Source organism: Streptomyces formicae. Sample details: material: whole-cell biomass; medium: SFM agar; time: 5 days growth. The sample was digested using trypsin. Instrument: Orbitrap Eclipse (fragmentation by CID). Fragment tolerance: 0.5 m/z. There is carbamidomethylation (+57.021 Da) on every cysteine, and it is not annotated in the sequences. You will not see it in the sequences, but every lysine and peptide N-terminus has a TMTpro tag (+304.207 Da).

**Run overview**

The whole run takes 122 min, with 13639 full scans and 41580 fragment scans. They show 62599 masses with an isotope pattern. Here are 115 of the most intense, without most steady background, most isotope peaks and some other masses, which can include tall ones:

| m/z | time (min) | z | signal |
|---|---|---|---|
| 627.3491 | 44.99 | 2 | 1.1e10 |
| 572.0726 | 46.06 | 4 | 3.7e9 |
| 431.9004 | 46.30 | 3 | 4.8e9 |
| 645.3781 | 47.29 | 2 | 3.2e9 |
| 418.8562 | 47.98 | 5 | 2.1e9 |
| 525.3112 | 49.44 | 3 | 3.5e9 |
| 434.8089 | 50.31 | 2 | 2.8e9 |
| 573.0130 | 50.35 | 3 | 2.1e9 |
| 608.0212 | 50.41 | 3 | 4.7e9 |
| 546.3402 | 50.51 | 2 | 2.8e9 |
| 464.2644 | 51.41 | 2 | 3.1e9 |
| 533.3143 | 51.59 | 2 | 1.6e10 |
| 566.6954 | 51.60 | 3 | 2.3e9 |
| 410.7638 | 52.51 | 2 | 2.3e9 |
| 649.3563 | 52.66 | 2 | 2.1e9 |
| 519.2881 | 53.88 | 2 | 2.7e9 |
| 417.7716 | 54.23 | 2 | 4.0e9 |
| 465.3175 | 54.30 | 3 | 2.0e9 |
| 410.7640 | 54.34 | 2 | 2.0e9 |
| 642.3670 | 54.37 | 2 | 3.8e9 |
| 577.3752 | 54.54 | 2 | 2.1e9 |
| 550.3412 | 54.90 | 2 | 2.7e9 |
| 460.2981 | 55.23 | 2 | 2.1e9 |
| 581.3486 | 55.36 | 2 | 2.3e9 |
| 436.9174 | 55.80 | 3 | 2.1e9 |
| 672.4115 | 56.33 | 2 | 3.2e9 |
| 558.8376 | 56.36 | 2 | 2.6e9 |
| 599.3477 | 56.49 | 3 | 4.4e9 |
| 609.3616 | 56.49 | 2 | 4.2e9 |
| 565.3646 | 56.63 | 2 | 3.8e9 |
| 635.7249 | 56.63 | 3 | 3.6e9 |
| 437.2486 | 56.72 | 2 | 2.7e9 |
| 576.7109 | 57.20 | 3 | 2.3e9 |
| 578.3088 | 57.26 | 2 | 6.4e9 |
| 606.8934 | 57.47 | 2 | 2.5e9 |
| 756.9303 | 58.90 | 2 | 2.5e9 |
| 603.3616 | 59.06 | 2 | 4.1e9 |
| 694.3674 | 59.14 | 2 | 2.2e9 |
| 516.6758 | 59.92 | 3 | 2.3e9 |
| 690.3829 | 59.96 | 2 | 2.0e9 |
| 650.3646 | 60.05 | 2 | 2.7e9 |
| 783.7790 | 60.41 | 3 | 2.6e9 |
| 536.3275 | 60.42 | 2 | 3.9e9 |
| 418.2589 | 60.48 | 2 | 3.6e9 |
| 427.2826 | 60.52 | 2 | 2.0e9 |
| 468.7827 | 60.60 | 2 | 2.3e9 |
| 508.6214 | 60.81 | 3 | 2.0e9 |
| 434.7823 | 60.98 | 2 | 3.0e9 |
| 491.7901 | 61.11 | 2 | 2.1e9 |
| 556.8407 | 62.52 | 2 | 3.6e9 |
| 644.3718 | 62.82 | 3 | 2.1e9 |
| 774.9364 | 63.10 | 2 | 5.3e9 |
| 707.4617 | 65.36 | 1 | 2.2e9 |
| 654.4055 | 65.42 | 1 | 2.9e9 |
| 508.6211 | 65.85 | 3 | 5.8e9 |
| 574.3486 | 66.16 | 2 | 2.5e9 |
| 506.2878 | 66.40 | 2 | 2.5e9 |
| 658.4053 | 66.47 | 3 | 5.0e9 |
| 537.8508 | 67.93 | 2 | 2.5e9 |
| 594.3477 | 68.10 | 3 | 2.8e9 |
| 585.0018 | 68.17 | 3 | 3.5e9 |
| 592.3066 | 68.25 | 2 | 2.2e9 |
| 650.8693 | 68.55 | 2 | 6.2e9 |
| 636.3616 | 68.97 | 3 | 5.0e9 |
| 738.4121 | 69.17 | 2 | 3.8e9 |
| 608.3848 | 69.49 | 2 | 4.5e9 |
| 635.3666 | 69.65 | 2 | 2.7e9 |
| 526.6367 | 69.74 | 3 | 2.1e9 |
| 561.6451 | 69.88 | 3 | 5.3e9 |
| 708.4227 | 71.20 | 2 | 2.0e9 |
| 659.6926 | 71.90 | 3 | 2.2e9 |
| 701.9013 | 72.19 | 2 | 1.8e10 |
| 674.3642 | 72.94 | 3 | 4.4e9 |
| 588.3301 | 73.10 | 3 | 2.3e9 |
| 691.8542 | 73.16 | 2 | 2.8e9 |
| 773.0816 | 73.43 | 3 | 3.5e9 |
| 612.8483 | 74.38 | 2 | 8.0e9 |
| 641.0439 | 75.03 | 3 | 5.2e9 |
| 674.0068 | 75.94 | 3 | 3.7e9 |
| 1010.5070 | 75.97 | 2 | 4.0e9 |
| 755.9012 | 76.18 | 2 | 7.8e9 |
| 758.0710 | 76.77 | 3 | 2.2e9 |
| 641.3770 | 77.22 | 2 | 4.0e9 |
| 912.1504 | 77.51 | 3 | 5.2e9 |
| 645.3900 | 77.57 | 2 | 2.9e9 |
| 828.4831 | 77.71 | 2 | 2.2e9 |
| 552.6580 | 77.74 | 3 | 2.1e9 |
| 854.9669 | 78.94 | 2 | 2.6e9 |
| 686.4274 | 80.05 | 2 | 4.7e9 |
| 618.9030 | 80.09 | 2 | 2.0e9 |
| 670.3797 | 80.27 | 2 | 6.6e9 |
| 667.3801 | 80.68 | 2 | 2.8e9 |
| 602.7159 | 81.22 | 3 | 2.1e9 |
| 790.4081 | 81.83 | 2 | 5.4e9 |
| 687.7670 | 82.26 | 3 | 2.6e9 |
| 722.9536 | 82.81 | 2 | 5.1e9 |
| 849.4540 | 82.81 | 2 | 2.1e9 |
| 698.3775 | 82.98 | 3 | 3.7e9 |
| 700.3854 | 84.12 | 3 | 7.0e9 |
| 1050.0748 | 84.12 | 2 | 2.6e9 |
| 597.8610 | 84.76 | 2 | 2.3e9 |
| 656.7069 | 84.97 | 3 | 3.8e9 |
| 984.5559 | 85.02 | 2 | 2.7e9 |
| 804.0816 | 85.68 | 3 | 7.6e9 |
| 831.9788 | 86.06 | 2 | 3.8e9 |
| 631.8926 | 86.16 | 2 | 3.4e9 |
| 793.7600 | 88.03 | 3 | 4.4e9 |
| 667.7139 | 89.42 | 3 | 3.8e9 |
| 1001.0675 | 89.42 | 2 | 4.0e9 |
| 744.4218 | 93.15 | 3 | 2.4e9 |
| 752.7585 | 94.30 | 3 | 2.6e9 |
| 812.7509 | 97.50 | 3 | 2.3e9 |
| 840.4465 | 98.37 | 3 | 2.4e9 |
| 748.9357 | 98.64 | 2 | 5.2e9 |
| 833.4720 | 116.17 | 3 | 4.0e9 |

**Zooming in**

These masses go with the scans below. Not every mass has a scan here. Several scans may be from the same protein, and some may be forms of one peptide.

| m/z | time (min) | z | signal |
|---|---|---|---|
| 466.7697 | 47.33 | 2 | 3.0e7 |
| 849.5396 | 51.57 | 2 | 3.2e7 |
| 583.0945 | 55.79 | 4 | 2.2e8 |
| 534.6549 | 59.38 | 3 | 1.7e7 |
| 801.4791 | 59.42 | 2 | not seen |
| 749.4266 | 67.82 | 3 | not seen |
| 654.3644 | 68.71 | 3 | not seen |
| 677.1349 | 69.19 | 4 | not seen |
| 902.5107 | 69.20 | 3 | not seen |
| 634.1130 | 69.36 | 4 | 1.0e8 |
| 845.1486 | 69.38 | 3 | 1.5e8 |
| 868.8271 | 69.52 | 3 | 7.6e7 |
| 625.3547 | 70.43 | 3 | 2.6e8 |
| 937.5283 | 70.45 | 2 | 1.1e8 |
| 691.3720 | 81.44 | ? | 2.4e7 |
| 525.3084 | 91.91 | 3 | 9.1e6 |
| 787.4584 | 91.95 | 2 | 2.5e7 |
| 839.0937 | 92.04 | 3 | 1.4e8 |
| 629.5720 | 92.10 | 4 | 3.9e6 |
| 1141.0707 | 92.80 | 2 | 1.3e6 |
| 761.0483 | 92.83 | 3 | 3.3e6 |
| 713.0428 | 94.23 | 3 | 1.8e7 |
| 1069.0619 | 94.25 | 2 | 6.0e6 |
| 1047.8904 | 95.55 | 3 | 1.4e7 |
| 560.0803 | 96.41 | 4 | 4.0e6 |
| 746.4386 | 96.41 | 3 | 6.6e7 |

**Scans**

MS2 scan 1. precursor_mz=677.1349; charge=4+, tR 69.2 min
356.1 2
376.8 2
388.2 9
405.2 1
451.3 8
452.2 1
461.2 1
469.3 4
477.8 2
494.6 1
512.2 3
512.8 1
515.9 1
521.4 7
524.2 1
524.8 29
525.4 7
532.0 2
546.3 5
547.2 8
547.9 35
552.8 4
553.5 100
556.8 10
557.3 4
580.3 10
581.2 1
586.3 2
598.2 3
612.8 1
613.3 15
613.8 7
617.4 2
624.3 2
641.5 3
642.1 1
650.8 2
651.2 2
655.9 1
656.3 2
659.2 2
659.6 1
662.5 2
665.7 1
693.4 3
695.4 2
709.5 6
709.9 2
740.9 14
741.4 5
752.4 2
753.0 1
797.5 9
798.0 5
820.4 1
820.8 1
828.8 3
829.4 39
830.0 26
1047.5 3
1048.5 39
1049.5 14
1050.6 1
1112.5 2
Explained peaks: 829.4 = b11^2+; 1048.5 = y6; 547.9 = b9-H2O^2+; 524.8 = y6^2+; 613.3 = b10^2+; 1049.5 = y6 isotope; 740.9 = y7^2+; 580.3 = y2; 556.8 = b9^2+; 797.5 = y8^2+; 451.3 = y1; 521.4 = b8^2+; 693.4 = y3; 512.2 = b8-H2O^2+; 695.4 = b4; 581.2 = y2 isotope; 452.2 = y1 isotope
ID: TAFAGSDSALKPEEIEK, secure, 99%

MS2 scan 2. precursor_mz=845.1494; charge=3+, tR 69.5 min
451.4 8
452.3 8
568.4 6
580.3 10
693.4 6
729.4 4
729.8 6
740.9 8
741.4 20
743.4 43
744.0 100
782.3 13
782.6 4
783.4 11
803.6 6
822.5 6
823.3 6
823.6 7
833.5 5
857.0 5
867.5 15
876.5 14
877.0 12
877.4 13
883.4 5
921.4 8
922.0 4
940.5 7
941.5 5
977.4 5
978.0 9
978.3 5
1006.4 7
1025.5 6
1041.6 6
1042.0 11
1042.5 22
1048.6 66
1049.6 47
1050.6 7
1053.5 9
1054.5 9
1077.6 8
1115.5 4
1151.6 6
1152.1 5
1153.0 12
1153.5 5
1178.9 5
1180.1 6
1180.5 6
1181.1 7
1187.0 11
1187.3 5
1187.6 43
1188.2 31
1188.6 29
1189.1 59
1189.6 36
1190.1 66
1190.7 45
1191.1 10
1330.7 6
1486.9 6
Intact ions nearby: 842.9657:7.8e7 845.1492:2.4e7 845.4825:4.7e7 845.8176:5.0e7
Against scan 1, this peptide measures about 172.08 Da lighter. Shared peaks include scan 1's y1, y3 and y6. Moved by the same mass, divided by the ion's charge: that scan's b11^2+ to 743.4 (b9^2+ here).
Explained peaks: 1048.6 = y6; 1049.6 = y6 isotope; 743.4 = b9^2+; 1042.5 = b14^2+; 741.4 = y7^2+; 867.5 = y10-H2O^2+; 876.5 = y10^2+; 782.3 = b5; 580.3 = y2 or b3; 1053.5 = b8; 978.0 = y12^2+ or b13^2+; 451.4 = y1; 940.5 = b7; 693.4 = y3; 1041.6 = y14^2+; 822.5 = y4; 941.5 = b7 isotope
ID: FAGSDSALKPEEIEK, secure, 99%

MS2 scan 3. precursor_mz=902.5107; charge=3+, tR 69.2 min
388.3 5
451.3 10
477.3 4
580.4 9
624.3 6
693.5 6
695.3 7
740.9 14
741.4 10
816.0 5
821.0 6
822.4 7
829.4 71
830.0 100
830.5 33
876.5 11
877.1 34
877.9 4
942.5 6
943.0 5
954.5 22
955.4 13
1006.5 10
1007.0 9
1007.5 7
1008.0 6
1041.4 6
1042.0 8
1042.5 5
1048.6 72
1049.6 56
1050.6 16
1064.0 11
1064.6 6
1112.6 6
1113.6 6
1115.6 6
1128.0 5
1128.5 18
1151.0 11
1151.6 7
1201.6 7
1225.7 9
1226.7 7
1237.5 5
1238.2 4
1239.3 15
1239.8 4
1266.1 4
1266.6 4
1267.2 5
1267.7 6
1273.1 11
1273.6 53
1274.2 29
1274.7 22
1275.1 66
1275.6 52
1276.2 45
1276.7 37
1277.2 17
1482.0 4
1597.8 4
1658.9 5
Same neutral mass as scan 1, at another charge and at about the same time. The peaks in common include scan 1's b4, y1, y2, y3, y6 and y7^2+.
Explained peaks: 830.0 = b11^2+; 1048.6 = y6; 1049.6 = y6 isotope; 954.5 = b7; 1128.5 = b16^2+; 740.9 = y7^2+; 955.4 = b7 isotope; 876.5 = y10^2+; 1064.0 = b15^2+; 1151.0 = y16^2+; 451.3 = y1; 1006.5 = y13^2+; 1225.7 = b10; 580.4 = y2; 1007.0 = b14^2+; 1042.0 = y14^2+; 695.3 = b4; 1226.7 = b10 isotope; 822.4 = y4; 942.5 = b13^2+; 1112.6 = b9; 693.5 = y3; 624.3 = b3; 477.3 = b2
ID: TAFAGSDSALKPEEIEK, secure, 99%

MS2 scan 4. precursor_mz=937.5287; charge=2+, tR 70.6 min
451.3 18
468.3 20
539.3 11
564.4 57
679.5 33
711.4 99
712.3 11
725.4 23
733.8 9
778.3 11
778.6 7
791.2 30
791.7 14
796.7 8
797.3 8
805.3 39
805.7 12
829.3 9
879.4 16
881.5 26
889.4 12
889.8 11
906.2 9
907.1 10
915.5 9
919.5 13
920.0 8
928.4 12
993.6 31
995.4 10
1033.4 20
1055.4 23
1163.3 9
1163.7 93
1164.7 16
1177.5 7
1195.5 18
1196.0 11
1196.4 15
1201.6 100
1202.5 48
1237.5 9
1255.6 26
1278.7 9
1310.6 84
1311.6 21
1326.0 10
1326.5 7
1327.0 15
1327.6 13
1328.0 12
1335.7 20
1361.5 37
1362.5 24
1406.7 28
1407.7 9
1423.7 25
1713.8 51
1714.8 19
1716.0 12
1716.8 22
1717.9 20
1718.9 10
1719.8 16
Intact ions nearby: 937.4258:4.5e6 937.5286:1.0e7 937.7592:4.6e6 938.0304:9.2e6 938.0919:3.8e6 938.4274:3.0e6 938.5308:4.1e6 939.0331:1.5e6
Explained peaks: 711.4 = b4; 1163.7 = y8; 1310.6 = b10; 564.4 = y2; 679.5 = y3; 993.6 = y6; 1406.7 = y11; 881.5 = b6; 1423.7 = b11; 1311.6 = b10 isotope; 468.3 = b1; 1335.7 = y10; 1195.5 = b9; 451.3 = y1; 879.4 = y5; 1164.7 = y8 isotope; 928.4 = parent-H2O^2+; 539.3 = b2; 712.3 = b4 isotope; 995.4 = b7; 1407.7 = y11 isotope; 1278.7 = y9; 778.6 = y4; 1177.5 = b9-H2O
ID: YAGDGINTVDLK, secure, 99%

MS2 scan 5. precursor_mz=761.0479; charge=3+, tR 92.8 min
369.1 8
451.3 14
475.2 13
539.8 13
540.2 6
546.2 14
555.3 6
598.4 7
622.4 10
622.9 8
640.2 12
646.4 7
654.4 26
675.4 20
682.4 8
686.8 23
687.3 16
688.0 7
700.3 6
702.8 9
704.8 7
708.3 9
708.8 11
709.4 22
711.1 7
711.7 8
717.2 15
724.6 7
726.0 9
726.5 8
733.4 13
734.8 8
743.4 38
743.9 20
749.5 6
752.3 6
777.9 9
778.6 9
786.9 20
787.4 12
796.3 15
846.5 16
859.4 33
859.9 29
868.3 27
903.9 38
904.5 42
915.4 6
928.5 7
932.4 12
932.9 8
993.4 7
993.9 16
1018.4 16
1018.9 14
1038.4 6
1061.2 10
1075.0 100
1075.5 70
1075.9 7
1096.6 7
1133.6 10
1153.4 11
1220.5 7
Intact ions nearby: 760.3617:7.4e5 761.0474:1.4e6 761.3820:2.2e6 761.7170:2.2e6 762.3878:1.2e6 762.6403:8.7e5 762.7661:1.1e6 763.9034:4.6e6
Explained peaks: 1075.0 = b18^2+; 903.9 = b14^2+; 743.4 = b11^2+; 859.4 = b13-H2O^2+; 686.8 = b10^2+; 709.4 = y7; 786.9 = b12^2+; 846.5 = b6; 1018.4 = b17^2+; 796.3 = y8; 546.2 = y6; 475.2 = y5; 733.4 = b5; 932.4 = b15^2+; 622.4 = b9^2+; 777.9 = b12-H2O^2+; 1096.6 = b8; 1038.4 = y10; 915.4 = b7-H2O
ID: QTAGAISYFELSYAGDGIN, probable, 90%

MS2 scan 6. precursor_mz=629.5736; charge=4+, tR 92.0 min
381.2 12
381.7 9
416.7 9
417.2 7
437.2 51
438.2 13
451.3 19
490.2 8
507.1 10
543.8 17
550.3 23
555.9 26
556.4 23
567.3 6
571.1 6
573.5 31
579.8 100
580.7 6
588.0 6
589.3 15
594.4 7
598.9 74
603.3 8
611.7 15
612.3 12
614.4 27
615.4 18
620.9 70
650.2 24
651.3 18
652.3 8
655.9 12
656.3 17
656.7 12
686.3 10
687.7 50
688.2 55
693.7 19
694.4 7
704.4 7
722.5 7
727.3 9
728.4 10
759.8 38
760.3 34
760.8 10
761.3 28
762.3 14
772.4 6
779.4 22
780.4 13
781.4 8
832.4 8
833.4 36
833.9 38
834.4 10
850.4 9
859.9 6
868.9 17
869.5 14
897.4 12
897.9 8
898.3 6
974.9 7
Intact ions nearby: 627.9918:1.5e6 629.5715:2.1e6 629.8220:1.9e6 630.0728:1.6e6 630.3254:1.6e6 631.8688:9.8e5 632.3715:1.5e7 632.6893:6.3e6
Explained peaks: 437.2 = y3; 833.9 = b12^2+; 759.8 = b11^2+; 550.3 = y4; 779.4 = y7; 438.2 = y3 isotope; 897.4 = b14^2+; 686.3 = b10^2+; 850.4 = y8; 832.4 = y8-H2O; 704.4 = y6-H2O; 722.5 = y6
ID: NFTLPGHENGFFAGATLFDR, secure, 99%

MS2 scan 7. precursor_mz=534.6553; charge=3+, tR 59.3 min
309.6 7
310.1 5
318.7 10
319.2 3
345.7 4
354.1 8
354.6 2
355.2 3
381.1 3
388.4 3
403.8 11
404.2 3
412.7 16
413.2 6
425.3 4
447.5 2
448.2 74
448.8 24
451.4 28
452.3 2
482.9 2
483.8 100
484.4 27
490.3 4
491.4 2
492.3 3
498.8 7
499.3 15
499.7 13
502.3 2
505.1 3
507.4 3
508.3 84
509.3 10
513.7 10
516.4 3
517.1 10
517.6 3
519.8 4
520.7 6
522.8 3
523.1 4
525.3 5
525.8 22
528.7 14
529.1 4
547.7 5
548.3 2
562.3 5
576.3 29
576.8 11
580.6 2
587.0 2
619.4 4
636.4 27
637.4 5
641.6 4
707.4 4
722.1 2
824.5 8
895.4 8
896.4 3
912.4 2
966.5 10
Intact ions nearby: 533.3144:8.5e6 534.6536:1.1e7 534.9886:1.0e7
Explained peaks: 483.8 = b7^2+; 508.3 = y2; 448.2 = b6^2+; 576.3 = b9^2+; 451.4 = y1; 636.4 = y3; 412.7 = b5^2+; 528.7 = parent-H2O^3+; 403.8 = b5-H2O^2+; 509.3 = y2 isotope; 318.7 = y3^2+; 966.5 = b7; 824.5 = b5; 354.1 = y4^2+; 895.4 = b6; 637.4 = y3 isotope; 619.4 = y3-NH3; 490.3 = y2-H2O; 707.4 = y4; 425.3 = y6^2+; 896.4 = b6 isotope; 452.3 = y1 isotope
ID: IYATAAAQGK, secure, 99%

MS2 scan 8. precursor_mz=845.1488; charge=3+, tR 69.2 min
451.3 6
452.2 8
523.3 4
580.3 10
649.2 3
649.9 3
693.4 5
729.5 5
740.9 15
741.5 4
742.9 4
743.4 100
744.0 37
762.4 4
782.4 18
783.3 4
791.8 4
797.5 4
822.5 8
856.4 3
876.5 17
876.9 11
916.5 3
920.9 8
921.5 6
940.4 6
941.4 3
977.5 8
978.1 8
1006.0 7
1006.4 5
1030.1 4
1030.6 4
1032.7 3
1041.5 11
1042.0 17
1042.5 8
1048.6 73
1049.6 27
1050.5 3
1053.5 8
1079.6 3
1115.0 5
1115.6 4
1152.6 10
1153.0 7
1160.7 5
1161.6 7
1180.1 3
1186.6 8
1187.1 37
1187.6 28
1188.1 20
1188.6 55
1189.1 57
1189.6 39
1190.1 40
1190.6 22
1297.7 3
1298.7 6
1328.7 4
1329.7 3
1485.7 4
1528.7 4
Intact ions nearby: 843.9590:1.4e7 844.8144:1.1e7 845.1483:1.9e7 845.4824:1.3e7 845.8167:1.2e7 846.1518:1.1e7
The same precursor as scan 2 and at about the same time. Recurring here: that scan's b9^2+, y1, y3, y4, y6, y7^2+, y10^2+ and y14^2+.
Explained peaks: 743.4 = b9^2+; 1048.6 = y6; 1049.6 = y6 isotope; 782.4 = b5; 876.5 = y10^2+; 740.9 = y7^2+; 1041.5 = y14^2+; 580.3 = y2 or b3; 920.9 = b12^2+; 452.2 = b1; 822.5 = y4; 1053.5 = b8; 1006.0 = y13^2+; 451.3 = y1; 940.4 = b7; 693.4 = y3; 797.5 = y8^2+; 783.3 = b5 isotope; 1485.7 = b9; 523.3 = b2; 1030.6 = y6-H2O; 941.4 = b7 isotope; 856.4 = b11^2+
ID: FAGSDSALKPEEIEK, secure, 99%

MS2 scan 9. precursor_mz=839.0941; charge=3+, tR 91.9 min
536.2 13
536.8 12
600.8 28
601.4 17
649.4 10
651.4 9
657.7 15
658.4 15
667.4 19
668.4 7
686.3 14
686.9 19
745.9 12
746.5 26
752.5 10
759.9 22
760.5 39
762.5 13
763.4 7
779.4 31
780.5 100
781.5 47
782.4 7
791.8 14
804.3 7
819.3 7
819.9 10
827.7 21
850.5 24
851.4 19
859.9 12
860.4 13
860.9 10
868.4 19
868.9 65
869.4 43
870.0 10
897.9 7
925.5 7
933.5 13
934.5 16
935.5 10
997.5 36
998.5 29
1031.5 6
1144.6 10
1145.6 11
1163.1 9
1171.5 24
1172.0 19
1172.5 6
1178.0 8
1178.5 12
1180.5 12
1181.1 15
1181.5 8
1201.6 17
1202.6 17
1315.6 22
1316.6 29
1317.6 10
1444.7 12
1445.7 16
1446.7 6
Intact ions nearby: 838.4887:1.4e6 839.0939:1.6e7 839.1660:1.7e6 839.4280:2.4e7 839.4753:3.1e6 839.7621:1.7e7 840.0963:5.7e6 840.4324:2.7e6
The same neutral mass as scan 6, in a different charge state and at about the same time. The peaks in common include scan 6's b10^2+, b11^2+, b14^2+, y7 and y8.
Explained peaks: 780.5 = b4; 781.5 = b4 isotope; 869.4 = b13^2+; 997.5 = y9; 779.4 = y7; 998.5 = y9 isotope; 600.8 = b8^2+; 1171.5 = b19^2+; 850.5 = y8; 759.9 = b11^2+; 1315.6 = y12; 868.4 = y16^2+; 667.4 = b3; 601.4 = y11^2+; 1201.6 = y11; 934.5 = b6; 791.8 = y14^2+; 686.3 = b10^2+; 536.2 = b7^2+; 762.5 = b4-H2O or y7-NH3; 1444.7 = y13; 819.9 = y15^2+; 649.4 = b3-H2O or y12-H2O^2+; 1144.6 = y10; 935.5 = b6 isotope; 752.5 = a4; 651.4 = y5; 897.9 = b14^2+; 668.4 = b3 isotope
ID: NFTLPGHENGFFAGATLFDR, secure, 99%

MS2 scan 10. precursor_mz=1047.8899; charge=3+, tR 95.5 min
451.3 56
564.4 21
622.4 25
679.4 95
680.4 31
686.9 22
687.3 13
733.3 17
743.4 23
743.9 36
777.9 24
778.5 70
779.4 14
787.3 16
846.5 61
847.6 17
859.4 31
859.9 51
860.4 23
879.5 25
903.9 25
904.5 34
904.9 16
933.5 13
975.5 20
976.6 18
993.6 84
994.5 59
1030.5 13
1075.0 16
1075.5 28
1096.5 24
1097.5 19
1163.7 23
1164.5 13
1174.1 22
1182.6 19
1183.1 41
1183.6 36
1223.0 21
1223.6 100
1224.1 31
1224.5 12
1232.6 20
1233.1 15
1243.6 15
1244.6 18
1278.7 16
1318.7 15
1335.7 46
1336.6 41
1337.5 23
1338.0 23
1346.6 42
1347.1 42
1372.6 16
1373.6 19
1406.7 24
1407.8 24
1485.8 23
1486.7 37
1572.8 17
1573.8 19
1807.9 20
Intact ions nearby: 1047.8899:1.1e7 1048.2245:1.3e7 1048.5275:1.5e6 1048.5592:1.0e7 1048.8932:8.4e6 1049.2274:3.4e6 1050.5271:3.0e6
Compared with scan 5, this peptide measures about 860.53 Da heavier. The peaks in common include that scan's b5, b6, b8, b9^2+, b10^2+, b11^2+, b12^2+ and b18^2+. Shifted by that mass: that scan's y5 to 1335.7 (y10 here), y6 to 1406.7 (y11 here).
Explained peaks: 679.4 = y3; 993.6 = y6; 778.5 = y4; 846.5 = b6; 994.5 = y6 isotope; 451.3 = y1; 1335.7 = y10; 1346.6 = b23^2+; 1336.6 = y10 isotope; 1183.1 = b20^2+; 904.5 = b14^2+; 680.4 = y3 isotope; 859.4 = b13-H2O^2+; 1075.5 = b18^2+; 622.4 = b9^2+; 879.5 = y5; 1406.7 = y11; 1096.5 = b8; 1407.8 = y11 isotope; 777.9 = b12-H2O^2+; 1485.8 = b11; 1163.7 = y8; 743.4 = b11^2+; 686.9 = b10^2+; 564.4 = y2; 975.5 = y6-H2O; 1097.5 = b8 isotope; 1573.8 = b12 isotope; 847.6 = b6 isotope; 733.3 = b5; 1572.8 = b12; 1278.7 = y9; 787.3 = b12^2+; 1372.6 = b10; 1243.6 = b9; 1318.7 = y10-NH3; 779.4 = y4 isotope; 1164.5 = y8 isotope; 933.5 = b7
ID: QTAGAISYFELSYAGDGINTVDLK, secure, 99%

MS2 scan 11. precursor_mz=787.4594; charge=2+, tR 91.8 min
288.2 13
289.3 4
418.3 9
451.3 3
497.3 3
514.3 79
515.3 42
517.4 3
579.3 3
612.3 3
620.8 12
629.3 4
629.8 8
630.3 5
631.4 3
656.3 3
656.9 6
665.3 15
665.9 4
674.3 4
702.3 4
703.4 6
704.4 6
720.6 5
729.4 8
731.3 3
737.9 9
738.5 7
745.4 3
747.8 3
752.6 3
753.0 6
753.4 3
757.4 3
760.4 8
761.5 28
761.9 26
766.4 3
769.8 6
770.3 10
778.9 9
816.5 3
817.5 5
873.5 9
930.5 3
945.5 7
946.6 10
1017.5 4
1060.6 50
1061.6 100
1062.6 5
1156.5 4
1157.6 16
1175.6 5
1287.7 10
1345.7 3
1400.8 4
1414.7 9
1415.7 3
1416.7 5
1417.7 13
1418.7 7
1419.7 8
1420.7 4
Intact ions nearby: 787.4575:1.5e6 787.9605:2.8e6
Explained peaks: 514.3 = y4; 1060.6 = b7; 1157.6 = b8; 288.2 = y2; 418.3 = b1; 945.5 = b6; 703.4 = b4; 629.3 = y5; 1156.5 = y10; 816.5 = b5; 612.3 = y5-NH3; 497.3 = y4-NH3
ID: ITALLEDPELR, secure, 99%

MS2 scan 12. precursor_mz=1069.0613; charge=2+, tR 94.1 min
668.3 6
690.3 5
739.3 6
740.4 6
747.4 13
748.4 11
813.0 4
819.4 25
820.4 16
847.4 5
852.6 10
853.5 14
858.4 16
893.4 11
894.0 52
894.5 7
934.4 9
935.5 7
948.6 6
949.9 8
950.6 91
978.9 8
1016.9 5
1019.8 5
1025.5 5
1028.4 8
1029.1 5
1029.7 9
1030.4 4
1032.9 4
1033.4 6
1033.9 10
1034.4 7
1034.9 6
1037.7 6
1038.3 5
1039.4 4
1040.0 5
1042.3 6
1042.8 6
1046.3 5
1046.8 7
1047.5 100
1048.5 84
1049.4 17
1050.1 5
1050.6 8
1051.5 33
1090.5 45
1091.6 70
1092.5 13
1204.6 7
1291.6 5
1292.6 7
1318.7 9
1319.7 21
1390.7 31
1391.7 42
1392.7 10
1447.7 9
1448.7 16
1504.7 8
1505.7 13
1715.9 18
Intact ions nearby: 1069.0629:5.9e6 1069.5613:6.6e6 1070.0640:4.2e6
Explained peaks: 1047.5 = b7; 1048.5 = b7 isotope; 1090.5 = y11; 1390.7 = b10; 819.4 = b5; 820.4 = b5 isotope; 747.4 = y8; 934.4 = b6; 1029.7 = b7-H2O; 1318.7 = y13; 1447.7 = b11; 1504.7 = b12; 935.5 = b6 isotope; 1291.6 = b9; 690.3 = y7
ID: DSQAIDLPM(ox)VGGPIAIGY, probable, 90%

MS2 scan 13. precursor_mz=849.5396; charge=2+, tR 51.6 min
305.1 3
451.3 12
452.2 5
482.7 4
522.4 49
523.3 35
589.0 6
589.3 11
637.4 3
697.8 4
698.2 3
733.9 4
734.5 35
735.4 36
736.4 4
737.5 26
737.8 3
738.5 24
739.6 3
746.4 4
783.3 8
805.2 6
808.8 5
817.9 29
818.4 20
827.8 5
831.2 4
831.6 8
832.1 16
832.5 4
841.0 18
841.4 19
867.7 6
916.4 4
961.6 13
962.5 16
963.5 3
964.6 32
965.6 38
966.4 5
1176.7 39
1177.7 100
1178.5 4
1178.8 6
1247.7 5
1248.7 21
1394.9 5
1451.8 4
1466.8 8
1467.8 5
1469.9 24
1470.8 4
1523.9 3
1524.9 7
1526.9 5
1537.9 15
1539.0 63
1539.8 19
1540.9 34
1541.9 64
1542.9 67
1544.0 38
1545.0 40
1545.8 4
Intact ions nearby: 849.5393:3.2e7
Explained peaks: 522.4 = y2; 1176.7 = b5; 734.5 = y4; 964.6 = b3; 737.5 = b1; 841.4 = parent-NH3^2+; 961.6 = y6; 451.3 = y1; 589.3 = b5^2+; 1247.7 = b6; 452.2 = y1 isotope; 637.4 = y3
ID: KLNPDAK, probable, 90%

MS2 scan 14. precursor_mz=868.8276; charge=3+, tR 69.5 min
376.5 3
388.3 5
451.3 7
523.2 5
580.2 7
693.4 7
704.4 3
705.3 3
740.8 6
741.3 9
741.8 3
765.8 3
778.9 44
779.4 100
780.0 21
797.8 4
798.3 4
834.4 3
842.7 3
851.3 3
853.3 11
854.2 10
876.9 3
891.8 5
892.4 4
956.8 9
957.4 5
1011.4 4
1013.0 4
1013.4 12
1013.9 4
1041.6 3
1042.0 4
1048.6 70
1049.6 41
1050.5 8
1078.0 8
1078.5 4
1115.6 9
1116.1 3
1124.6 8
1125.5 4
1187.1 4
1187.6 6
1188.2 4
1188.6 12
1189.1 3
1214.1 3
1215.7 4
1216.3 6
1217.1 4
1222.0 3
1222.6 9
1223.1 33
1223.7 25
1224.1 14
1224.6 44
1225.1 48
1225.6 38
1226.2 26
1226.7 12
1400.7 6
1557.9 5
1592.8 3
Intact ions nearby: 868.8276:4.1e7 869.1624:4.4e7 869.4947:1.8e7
Compared with scan 2, the neutral mass is about 71.03 Da heavier. The peaks in common include scan 2's y1, y3, y6, y7^2+ and y14^2+. Shifted by that mass, divided by the ion's charge: scan 2's b5 to 853.3 (b6 here), b7 to 1011.4 (b8 here), b8 to 1124.6 (b9 here), b9^2+ to 779.4 (b10^2+ here), b14^2+ to 1078.0 (b15^2+ here).
Explained peaks: 779.4 = b10^2+; 1048.6 = y6; 1049.6 = y6 isotope; 1013.4 = b14^2+; 853.3 = b6; 741.3 = y7^2+; 956.8 = b13^2+; 1115.6 = y15^2+; 1078.0 = b15^2+; 1124.6 = b9; 693.4 = y3; 451.3 = y1; 580.2 = y2; 523.2 = b2; 797.8 = y8^2+; 1011.4 = b8; 1125.5 = b9 isotope; 1041.6 = y14^2+
ID: AFAGSDSALKPEEIEK, secure, 99%

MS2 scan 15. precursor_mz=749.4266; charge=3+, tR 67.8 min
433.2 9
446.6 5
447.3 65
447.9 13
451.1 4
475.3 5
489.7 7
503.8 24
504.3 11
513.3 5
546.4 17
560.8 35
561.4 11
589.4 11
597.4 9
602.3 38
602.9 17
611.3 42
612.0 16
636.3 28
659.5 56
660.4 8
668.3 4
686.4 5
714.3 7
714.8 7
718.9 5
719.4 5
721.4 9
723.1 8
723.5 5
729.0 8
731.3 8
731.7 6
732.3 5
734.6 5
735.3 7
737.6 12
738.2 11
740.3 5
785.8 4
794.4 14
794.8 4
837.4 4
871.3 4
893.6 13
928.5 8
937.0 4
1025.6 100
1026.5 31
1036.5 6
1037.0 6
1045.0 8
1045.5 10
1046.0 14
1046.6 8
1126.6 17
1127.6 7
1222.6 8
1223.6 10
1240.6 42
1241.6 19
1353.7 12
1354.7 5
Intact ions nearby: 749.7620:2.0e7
Explained peaks: 1025.6 = y10; 447.3 = a2 or b6^2+; 659.5 = b4; 611.3 = b9^2+; 1240.6 = y12; 602.3 = b9-H2O^2+; 560.8 = b8^2+; 1026.5 = y10 isotope; 503.8 = b7^2+; 1241.6 = y12 isotope; 1126.6 = y11; 546.4 = b3; 794.4 = y15^2+; 893.6 = b6; 1353.7 = y13; 660.4 = b4 isotope; 1222.6 = y12-H2O; 928.5 = y9; 1127.6 = y11 isotope; 1036.5 = b18^2+; 475.3 = b2; 1354.7 = y13 isotope; 686.4 = y6; 513.3 = y10^2+; 871.3 = y8; 837.4 = b14^2+; 937.0 = b16^2+
ID: AVALPHINTPGGQLAQQAR, secure, 99%

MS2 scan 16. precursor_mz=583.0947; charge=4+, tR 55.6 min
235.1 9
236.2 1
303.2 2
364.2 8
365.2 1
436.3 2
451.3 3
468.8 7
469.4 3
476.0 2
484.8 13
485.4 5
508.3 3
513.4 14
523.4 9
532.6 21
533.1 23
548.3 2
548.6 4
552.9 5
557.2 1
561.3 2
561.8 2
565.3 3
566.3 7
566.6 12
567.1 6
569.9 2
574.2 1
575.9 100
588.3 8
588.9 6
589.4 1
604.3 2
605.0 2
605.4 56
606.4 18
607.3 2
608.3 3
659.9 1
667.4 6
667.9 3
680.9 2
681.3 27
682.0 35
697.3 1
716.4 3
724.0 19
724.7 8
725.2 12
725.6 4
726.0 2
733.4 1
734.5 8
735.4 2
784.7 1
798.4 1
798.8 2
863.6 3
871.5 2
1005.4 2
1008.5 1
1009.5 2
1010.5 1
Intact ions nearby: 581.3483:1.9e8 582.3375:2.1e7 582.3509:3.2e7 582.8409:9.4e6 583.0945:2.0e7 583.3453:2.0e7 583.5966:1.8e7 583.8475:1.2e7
Explained peaks: 575.9 = b11^3+; 605.4 = y3; 681.3 = b8^2+; 532.6 = b10^3+; 724.0 = y11-H2O^2+; 606.4 = y3 isotope; 484.8 = y6^2+; 734.5 = y4; 468.8 = b4^2+; 552.9 = b6^2+; 508.3 = y2; 716.4 = y4-H2O; 451.3 = y1; 871.5 = y5; 735.4 = y4 isotope
ID: KGAAPAAWPHEPGK, secure, 99%

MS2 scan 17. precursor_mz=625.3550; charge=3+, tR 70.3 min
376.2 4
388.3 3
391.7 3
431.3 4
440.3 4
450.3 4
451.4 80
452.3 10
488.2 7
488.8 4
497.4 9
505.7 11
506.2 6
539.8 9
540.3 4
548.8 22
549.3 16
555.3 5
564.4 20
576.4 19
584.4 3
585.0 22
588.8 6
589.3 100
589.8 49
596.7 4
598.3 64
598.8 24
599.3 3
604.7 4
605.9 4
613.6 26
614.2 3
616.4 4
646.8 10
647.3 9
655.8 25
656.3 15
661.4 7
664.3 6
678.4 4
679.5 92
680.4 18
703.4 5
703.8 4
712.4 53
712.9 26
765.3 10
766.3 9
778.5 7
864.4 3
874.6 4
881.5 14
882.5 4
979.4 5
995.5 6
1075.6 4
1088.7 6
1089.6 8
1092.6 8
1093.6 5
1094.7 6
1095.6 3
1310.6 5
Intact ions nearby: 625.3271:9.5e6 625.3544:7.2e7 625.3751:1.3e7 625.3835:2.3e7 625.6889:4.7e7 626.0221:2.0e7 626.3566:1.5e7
Same neutral mass as scan 4, in a different charge state and at about the same time. Recurring here: that scan's b6, b7, b10, y1, y2, y3 and y4.
Explained peaks: 589.3 = b9-H2O^2+; 679.5 = y3; 451.4 = y1; 598.3 = b9^2+; 712.4 = b11^2+; 655.8 = b10^2+; 548.8 = b8^2+; 564.4 = y2; 680.4 = y3 isotope; 881.5 = b6; 646.8 = b10-H2O^2+; 452.3 = y1 isotope; 497.4 = y6^2+; 539.8 = b8-H2O^2+; 1089.6 = y7-NH3; 778.5 = y4; 661.4 = y3-H2O; 995.5 = b7; 1088.7 = y7-H2O; 1310.6 = b10; 882.5 = b6 isotope
ID: YAGDGINTVDLK, secure, 99%

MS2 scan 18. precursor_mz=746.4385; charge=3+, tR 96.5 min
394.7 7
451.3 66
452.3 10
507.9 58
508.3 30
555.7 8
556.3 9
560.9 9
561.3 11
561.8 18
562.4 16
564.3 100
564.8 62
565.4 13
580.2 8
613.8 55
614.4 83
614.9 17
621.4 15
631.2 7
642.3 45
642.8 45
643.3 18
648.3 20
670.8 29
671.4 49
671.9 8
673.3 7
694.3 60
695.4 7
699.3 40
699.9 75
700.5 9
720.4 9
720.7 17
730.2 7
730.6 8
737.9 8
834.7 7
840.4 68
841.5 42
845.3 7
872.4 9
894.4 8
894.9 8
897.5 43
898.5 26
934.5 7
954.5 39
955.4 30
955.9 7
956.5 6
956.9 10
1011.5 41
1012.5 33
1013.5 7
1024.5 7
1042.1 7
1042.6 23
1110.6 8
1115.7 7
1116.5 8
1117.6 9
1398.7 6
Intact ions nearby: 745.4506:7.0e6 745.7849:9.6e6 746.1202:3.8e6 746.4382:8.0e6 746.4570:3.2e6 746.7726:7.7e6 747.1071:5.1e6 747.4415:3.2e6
Explained peaks: 564.3 = b8^2+; 614.4 = b9^2+; 699.9 = b12^2+; 840.4 = y4; 451.3 = y1; 642.3 = b10^2+; 897.5 = y5; 841.5 = y4 isotope; 1011.5 = y7; 954.5 = y6; 1012.5 = y7 isotope; 955.4 = y6 isotope; 670.8 = b11^2+; 898.5 = y5 isotope; 562.4 = y2-H2O; 452.3 = y1 isotope; 556.3 = y8^2+; 580.2 = y2; 1110.6 = y8; 394.7 = b5^2+
ID: SPEAVLLIVGGGPYEK, probable, 90%

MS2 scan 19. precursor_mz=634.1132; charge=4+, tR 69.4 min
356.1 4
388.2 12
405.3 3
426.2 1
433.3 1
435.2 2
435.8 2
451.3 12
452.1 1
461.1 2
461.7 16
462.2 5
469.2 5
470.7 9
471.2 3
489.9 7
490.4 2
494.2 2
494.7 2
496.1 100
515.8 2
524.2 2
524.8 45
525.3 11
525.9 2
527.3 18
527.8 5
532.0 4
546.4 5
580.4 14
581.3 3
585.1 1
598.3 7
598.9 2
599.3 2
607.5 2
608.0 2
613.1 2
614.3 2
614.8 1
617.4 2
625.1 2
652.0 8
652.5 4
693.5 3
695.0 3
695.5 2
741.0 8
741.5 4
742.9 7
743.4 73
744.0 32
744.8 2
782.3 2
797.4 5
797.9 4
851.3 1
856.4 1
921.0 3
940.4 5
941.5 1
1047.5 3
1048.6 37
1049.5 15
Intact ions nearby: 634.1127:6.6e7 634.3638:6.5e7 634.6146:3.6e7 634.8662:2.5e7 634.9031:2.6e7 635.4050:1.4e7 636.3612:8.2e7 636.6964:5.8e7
The same neutral mass as scan 8, in a different charge state and at about the same time. Shared peaks include that scan's b7, b9^2+, b12^2+, y1, y3, y6, y7^2+ and y8^2+.
Explained peaks: 743.4 = b9^2+; 524.8 = y6^2+; 1048.6 = y6; 527.3 = b8^2+; 461.7 = b7-H2O^2+; 1049.5 = y6 isotope; 580.4 = y2 or b3; 451.3 = y1; 470.7 = b7^2+; 741.0 = y7^2+; 652.0 = y12^3+; 940.4 = b7; 797.4 = y8^2+; 693.5 = y3; 921.0 = b12^2+; 941.5 = b7 isotope; 452.1 = y1 isotope
ID: FAGSDSALKPEEIEK, secure, 99%

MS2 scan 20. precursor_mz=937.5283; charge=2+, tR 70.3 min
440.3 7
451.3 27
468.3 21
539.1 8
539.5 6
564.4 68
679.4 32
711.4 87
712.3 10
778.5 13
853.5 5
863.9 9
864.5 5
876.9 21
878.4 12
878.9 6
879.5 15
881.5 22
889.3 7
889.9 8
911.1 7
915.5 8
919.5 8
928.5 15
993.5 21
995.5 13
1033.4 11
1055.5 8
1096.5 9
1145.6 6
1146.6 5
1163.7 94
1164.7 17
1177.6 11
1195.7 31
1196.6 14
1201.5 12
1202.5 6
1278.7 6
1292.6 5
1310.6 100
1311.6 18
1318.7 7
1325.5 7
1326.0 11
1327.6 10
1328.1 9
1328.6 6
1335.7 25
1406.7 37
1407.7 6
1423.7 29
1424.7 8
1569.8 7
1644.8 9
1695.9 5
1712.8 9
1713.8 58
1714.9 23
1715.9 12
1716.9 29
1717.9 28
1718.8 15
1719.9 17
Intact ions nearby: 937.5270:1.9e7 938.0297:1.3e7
Same precursor as scan 4 and at about the same time. The peaks in common include that scan's y3, y4, y5, y6, y8, y9, y10 and y11.
Explained peaks: 1310.6 = b10; 1163.7 = y8; 711.4 = b4; 564.4 = y2; 1406.7 = y11; 679.4 = y3; 1195.7 = b9; 1423.7 = b11; 451.3 = y1; 1335.7 = y10; 881.5 = b6; 468.3 = b1; 993.5 = y6; 1311.6 = b10 isotope; 1164.7 = y8 isotope; 928.5 = parent-H2O^2+; 879.5 = y5; 1196.6 = b9 isotope; 995.5 = b7; 778.5 = y4; 1177.6 = b9-H2O; 712.3 = b4 isotope; 1096.5 = b8; 1424.7 = b11 isotope; 1318.7 = y10-NH3; 440.3 = a1; 539.5 = b2; 1145.6 = y8-H2O; 1278.7 = y9; 1407.7 = y11 isotope; 853.5 = a6; 864.5 = b6-NH3; 1292.6 = b10-H2O
ID: YAGDGINTVDLK, secure, 99%

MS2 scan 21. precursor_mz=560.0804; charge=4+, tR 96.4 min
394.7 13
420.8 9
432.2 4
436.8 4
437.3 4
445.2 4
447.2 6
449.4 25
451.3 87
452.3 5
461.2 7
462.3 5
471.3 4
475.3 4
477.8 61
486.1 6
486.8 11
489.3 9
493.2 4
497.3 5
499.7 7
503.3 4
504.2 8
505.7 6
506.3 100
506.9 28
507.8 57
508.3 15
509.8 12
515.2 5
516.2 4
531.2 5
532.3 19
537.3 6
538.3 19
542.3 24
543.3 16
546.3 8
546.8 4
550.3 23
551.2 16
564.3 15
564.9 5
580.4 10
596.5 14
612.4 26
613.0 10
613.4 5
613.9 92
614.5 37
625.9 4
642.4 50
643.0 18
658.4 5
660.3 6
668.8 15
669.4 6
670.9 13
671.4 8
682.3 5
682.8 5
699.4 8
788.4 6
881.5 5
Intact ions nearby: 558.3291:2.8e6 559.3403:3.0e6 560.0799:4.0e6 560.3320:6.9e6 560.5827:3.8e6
The same neutral mass as scan 18, at another charge and at about the same time. Shared peaks include scan 18's b8^2+, b9^2+, b10^2+, b11^2+, b12^2+, y1 and y2.
Explained peaks: 506.3 = y7^2+; 613.9 = b9^2+; 451.3 = y1; 477.8 = y6^2+; 642.4 = b10^2+; 612.4 = y9^2+; 449.4 = y5^2+; 564.3 = b8^2+; 668.8 = y10^2+; 670.9 = b11^2+; 580.4 = y2; 489.3 = b2; 420.8 = y4^2+; 699.4 = b12^2+; 788.4 = b5; 452.3 = y1 isotope; 471.3 = b2-H2O
ID: SPEAVLLIVGGGPYEK, secure, 99%

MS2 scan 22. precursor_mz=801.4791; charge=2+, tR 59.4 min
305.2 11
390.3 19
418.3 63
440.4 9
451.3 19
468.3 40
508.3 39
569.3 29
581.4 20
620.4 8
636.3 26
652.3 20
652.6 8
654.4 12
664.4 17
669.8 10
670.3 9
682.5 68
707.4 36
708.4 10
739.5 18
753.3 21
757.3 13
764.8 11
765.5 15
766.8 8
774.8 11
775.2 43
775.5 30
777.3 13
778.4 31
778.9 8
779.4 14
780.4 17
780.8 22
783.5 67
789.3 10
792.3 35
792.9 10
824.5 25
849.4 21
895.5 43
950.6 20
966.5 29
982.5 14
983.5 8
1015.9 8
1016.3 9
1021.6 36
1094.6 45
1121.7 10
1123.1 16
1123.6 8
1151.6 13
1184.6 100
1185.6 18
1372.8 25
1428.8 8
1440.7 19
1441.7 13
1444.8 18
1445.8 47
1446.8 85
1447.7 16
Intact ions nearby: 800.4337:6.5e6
Same neutral mass as scan 7, in a different charge state and at about the same time. Recurring here: scan 7's b5, b6, b7, y1, y2, y3 and y4.
Explained peaks: 1184.6 = y9; 418.3 = b1; 1094.6 = b8; 895.5 = b6; 508.3 = y2; 707.4 = y4; 1021.6 = y8; 792.3 = parent-H2O^2+; 778.4 = y5; 966.5 = b7; 636.3 = y3; 824.5 = b5; 753.3 = b4; 849.4 = y6; 581.4 = b2; 950.6 = y7; 652.3 = b3; 390.3 = a1; 451.3 = y1; 1185.6 = y9 isotope; 1151.6 = b9; 708.4 = y4 isotope
ID: IYATAAAQGK, secure, 99%

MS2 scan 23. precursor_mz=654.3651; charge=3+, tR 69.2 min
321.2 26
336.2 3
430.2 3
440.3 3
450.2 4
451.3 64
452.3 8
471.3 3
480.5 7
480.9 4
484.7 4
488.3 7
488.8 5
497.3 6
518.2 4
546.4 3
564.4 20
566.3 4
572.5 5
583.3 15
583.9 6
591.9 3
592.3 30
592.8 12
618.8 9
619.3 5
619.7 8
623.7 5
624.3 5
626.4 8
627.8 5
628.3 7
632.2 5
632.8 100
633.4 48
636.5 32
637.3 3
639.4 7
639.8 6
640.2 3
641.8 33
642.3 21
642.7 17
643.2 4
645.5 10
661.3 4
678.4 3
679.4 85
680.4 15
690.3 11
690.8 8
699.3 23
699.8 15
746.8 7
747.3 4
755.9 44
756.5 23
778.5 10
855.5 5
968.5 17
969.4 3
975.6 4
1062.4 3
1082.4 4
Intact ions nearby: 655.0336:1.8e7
Relative to scan 17, this peptide measures about 87.03 Da heavier. Recurring here: scan 17's y1, y2, y3, y4 and y6^2+. Shifted by that mass, divided by the ion's charge: that scan's b6 to 968.5 (b7 here), b8^2+ to 592.3 (b9^2+ here), b9^2+ to 641.8 (b10^2+ here), b10^2+ to 699.3 (b11^2+ here), b11^2+ to 755.9 (b12^2+ here).
Explained peaks: 632.8 = b10-H2O^2+; 679.4 = y3; 451.3 = y1; 755.9 = b12^2+; 641.8 = b10^2+; 592.3 = b9^2+; 699.3 = b11^2+; 564.4 = y2; 968.5 = b7; 583.3 = b9-H2O^2+; 680.4 = y3 isotope; 690.3 = b11-H2O^2+; 778.5 = y4; 626.4 = b3; 452.3 = y1 isotope; 497.3 = y6^2+; 639.8 = y9^2+; 855.5 = b6; 975.6 = y6-H2O; 484.7 = b7^2+; 969.4 = b7 isotope; 546.4 = y2-H2O
ID: SYAGDGINTVDLK, secure, 99%

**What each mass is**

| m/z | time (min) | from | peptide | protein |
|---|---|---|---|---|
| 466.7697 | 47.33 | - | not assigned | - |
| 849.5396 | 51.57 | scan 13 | KLNPDAK | Phosphate-binding protein (A0A291QBG6) |
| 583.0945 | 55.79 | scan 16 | KGAAPAAWPHEPGK | Phosphate-binding protein (A0A291QBG6) |
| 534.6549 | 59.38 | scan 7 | IYATAAAQGK | methylmalonate-semialdehyde dehydrogenase (CoA acylating) (A0A291QM61) |
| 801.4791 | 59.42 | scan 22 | IYATAAAQGK | methylmalonate-semialdehyde dehydrogenase (CoA acylating) (A0A291QM61) |
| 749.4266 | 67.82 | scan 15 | AVALPHINTPGGQLAQQAR | Acylhydrolase (A0A291QJN2) |
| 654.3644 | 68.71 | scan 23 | SYAGDGINTVDLK | Phosphate-binding protein (A0A291QBG6) |
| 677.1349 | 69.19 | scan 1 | TAFAGSDSALKPEEIEK | Phosphate-binding protein (A0A291QBG6) |
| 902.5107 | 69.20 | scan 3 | TAFAGSDSALKPEEIEK | Phosphate-binding protein (A0A291QBG6) |
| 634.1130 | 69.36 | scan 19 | FAGSDSALKPEEIEK | Phosphate-binding protein (A0A291QBG6) |
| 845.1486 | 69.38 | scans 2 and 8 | FAGSDSALKPEEIEK | Phosphate-binding protein (A0A291QBG6) |
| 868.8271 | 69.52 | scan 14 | AFAGSDSALKPEEIEK | Phosphate-binding protein (A0A291QBG6) |
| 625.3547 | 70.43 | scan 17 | YAGDGINTVDLK | Phosphate-binding protein (A0A291QBG6) |
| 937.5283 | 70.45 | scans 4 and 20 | YAGDGINTVDLK | Phosphate-binding protein (A0A291QBG6) |
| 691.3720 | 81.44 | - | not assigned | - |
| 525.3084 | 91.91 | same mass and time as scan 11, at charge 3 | ITALLEDPELR | phosphatidyl-myo-inositol dimannoside synthase (A0A291Q6L5) |
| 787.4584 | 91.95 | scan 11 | ITALLEDPELR | phosphatidyl-myo-inositol dimannoside synthase (A0A291Q6L5) |
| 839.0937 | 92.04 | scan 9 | NFTLPGHENGFFAGATLFDR | methylmalonate-semialdehyde dehydrogenase (CoA acylating) (A0A291QM61) |
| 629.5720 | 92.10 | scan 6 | NFTLPGHENGFFAGATLFDR | methylmalonate-semialdehyde dehydrogenase (CoA acylating) (A0A291QM61) |
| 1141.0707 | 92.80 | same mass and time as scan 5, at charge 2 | QTAGAISYFELSYAGDGIN | Phosphate-binding protein (A0A291QBG6) |
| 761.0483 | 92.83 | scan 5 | QTAGAISYFELSYAGDGIN | Phosphate-binding protein (A0A291QBG6) |
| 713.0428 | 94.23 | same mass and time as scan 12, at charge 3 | DSQAIDLPM(ox)VGGPIAIGY | Phosphate-binding protein (A0A291QBG6) |
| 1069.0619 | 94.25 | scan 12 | DSQAIDLPM(ox)VGGPIAIGY | Phosphate-binding protein (A0A291QBG6) |
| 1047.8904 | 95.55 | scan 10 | QTAGAISYFELSYAGDGINTVDLK | Phosphate-binding protein (A0A291QBG6) |
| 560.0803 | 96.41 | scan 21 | SPEAVLLIVGGGPYEK | phosphatidyl-myo-inositol dimannoside synthase (A0A291Q6L5) |
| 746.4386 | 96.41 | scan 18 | SPEAVLLIVGGGPYEK | phosphatidyl-myo-inositol dimannoside synthase (A0A291Q6L5) |

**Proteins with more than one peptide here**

- Scans 1, 2, 3, 4, 5, 8, 10, 12, 13, 14, 16, 17, 19, 20 and 23: 10 peptides of Phosphate-binding protein (KY5_3809, A0A291QBG6). These scans cover residues 104-120, 127-144, 177-183, 209-222 and 244-267 of its 374 residues.
- Scans 6, 7, 9 and 22: 2 peptides of methylmalonate-semialdehyde dehydrogenase (CoA acylating) (KY5_7614, A0A291QM61). These scans cover residues 234-243 and 354-373 of its 499 residues.
- Scans 11, 18 and 21: 2 peptides of phosphatidyl-myo-inositol dimannoside synthase (KY5_2117c, A0A291Q6L5). These scans cover residues 228-243 and 342-352 of its 380 residues.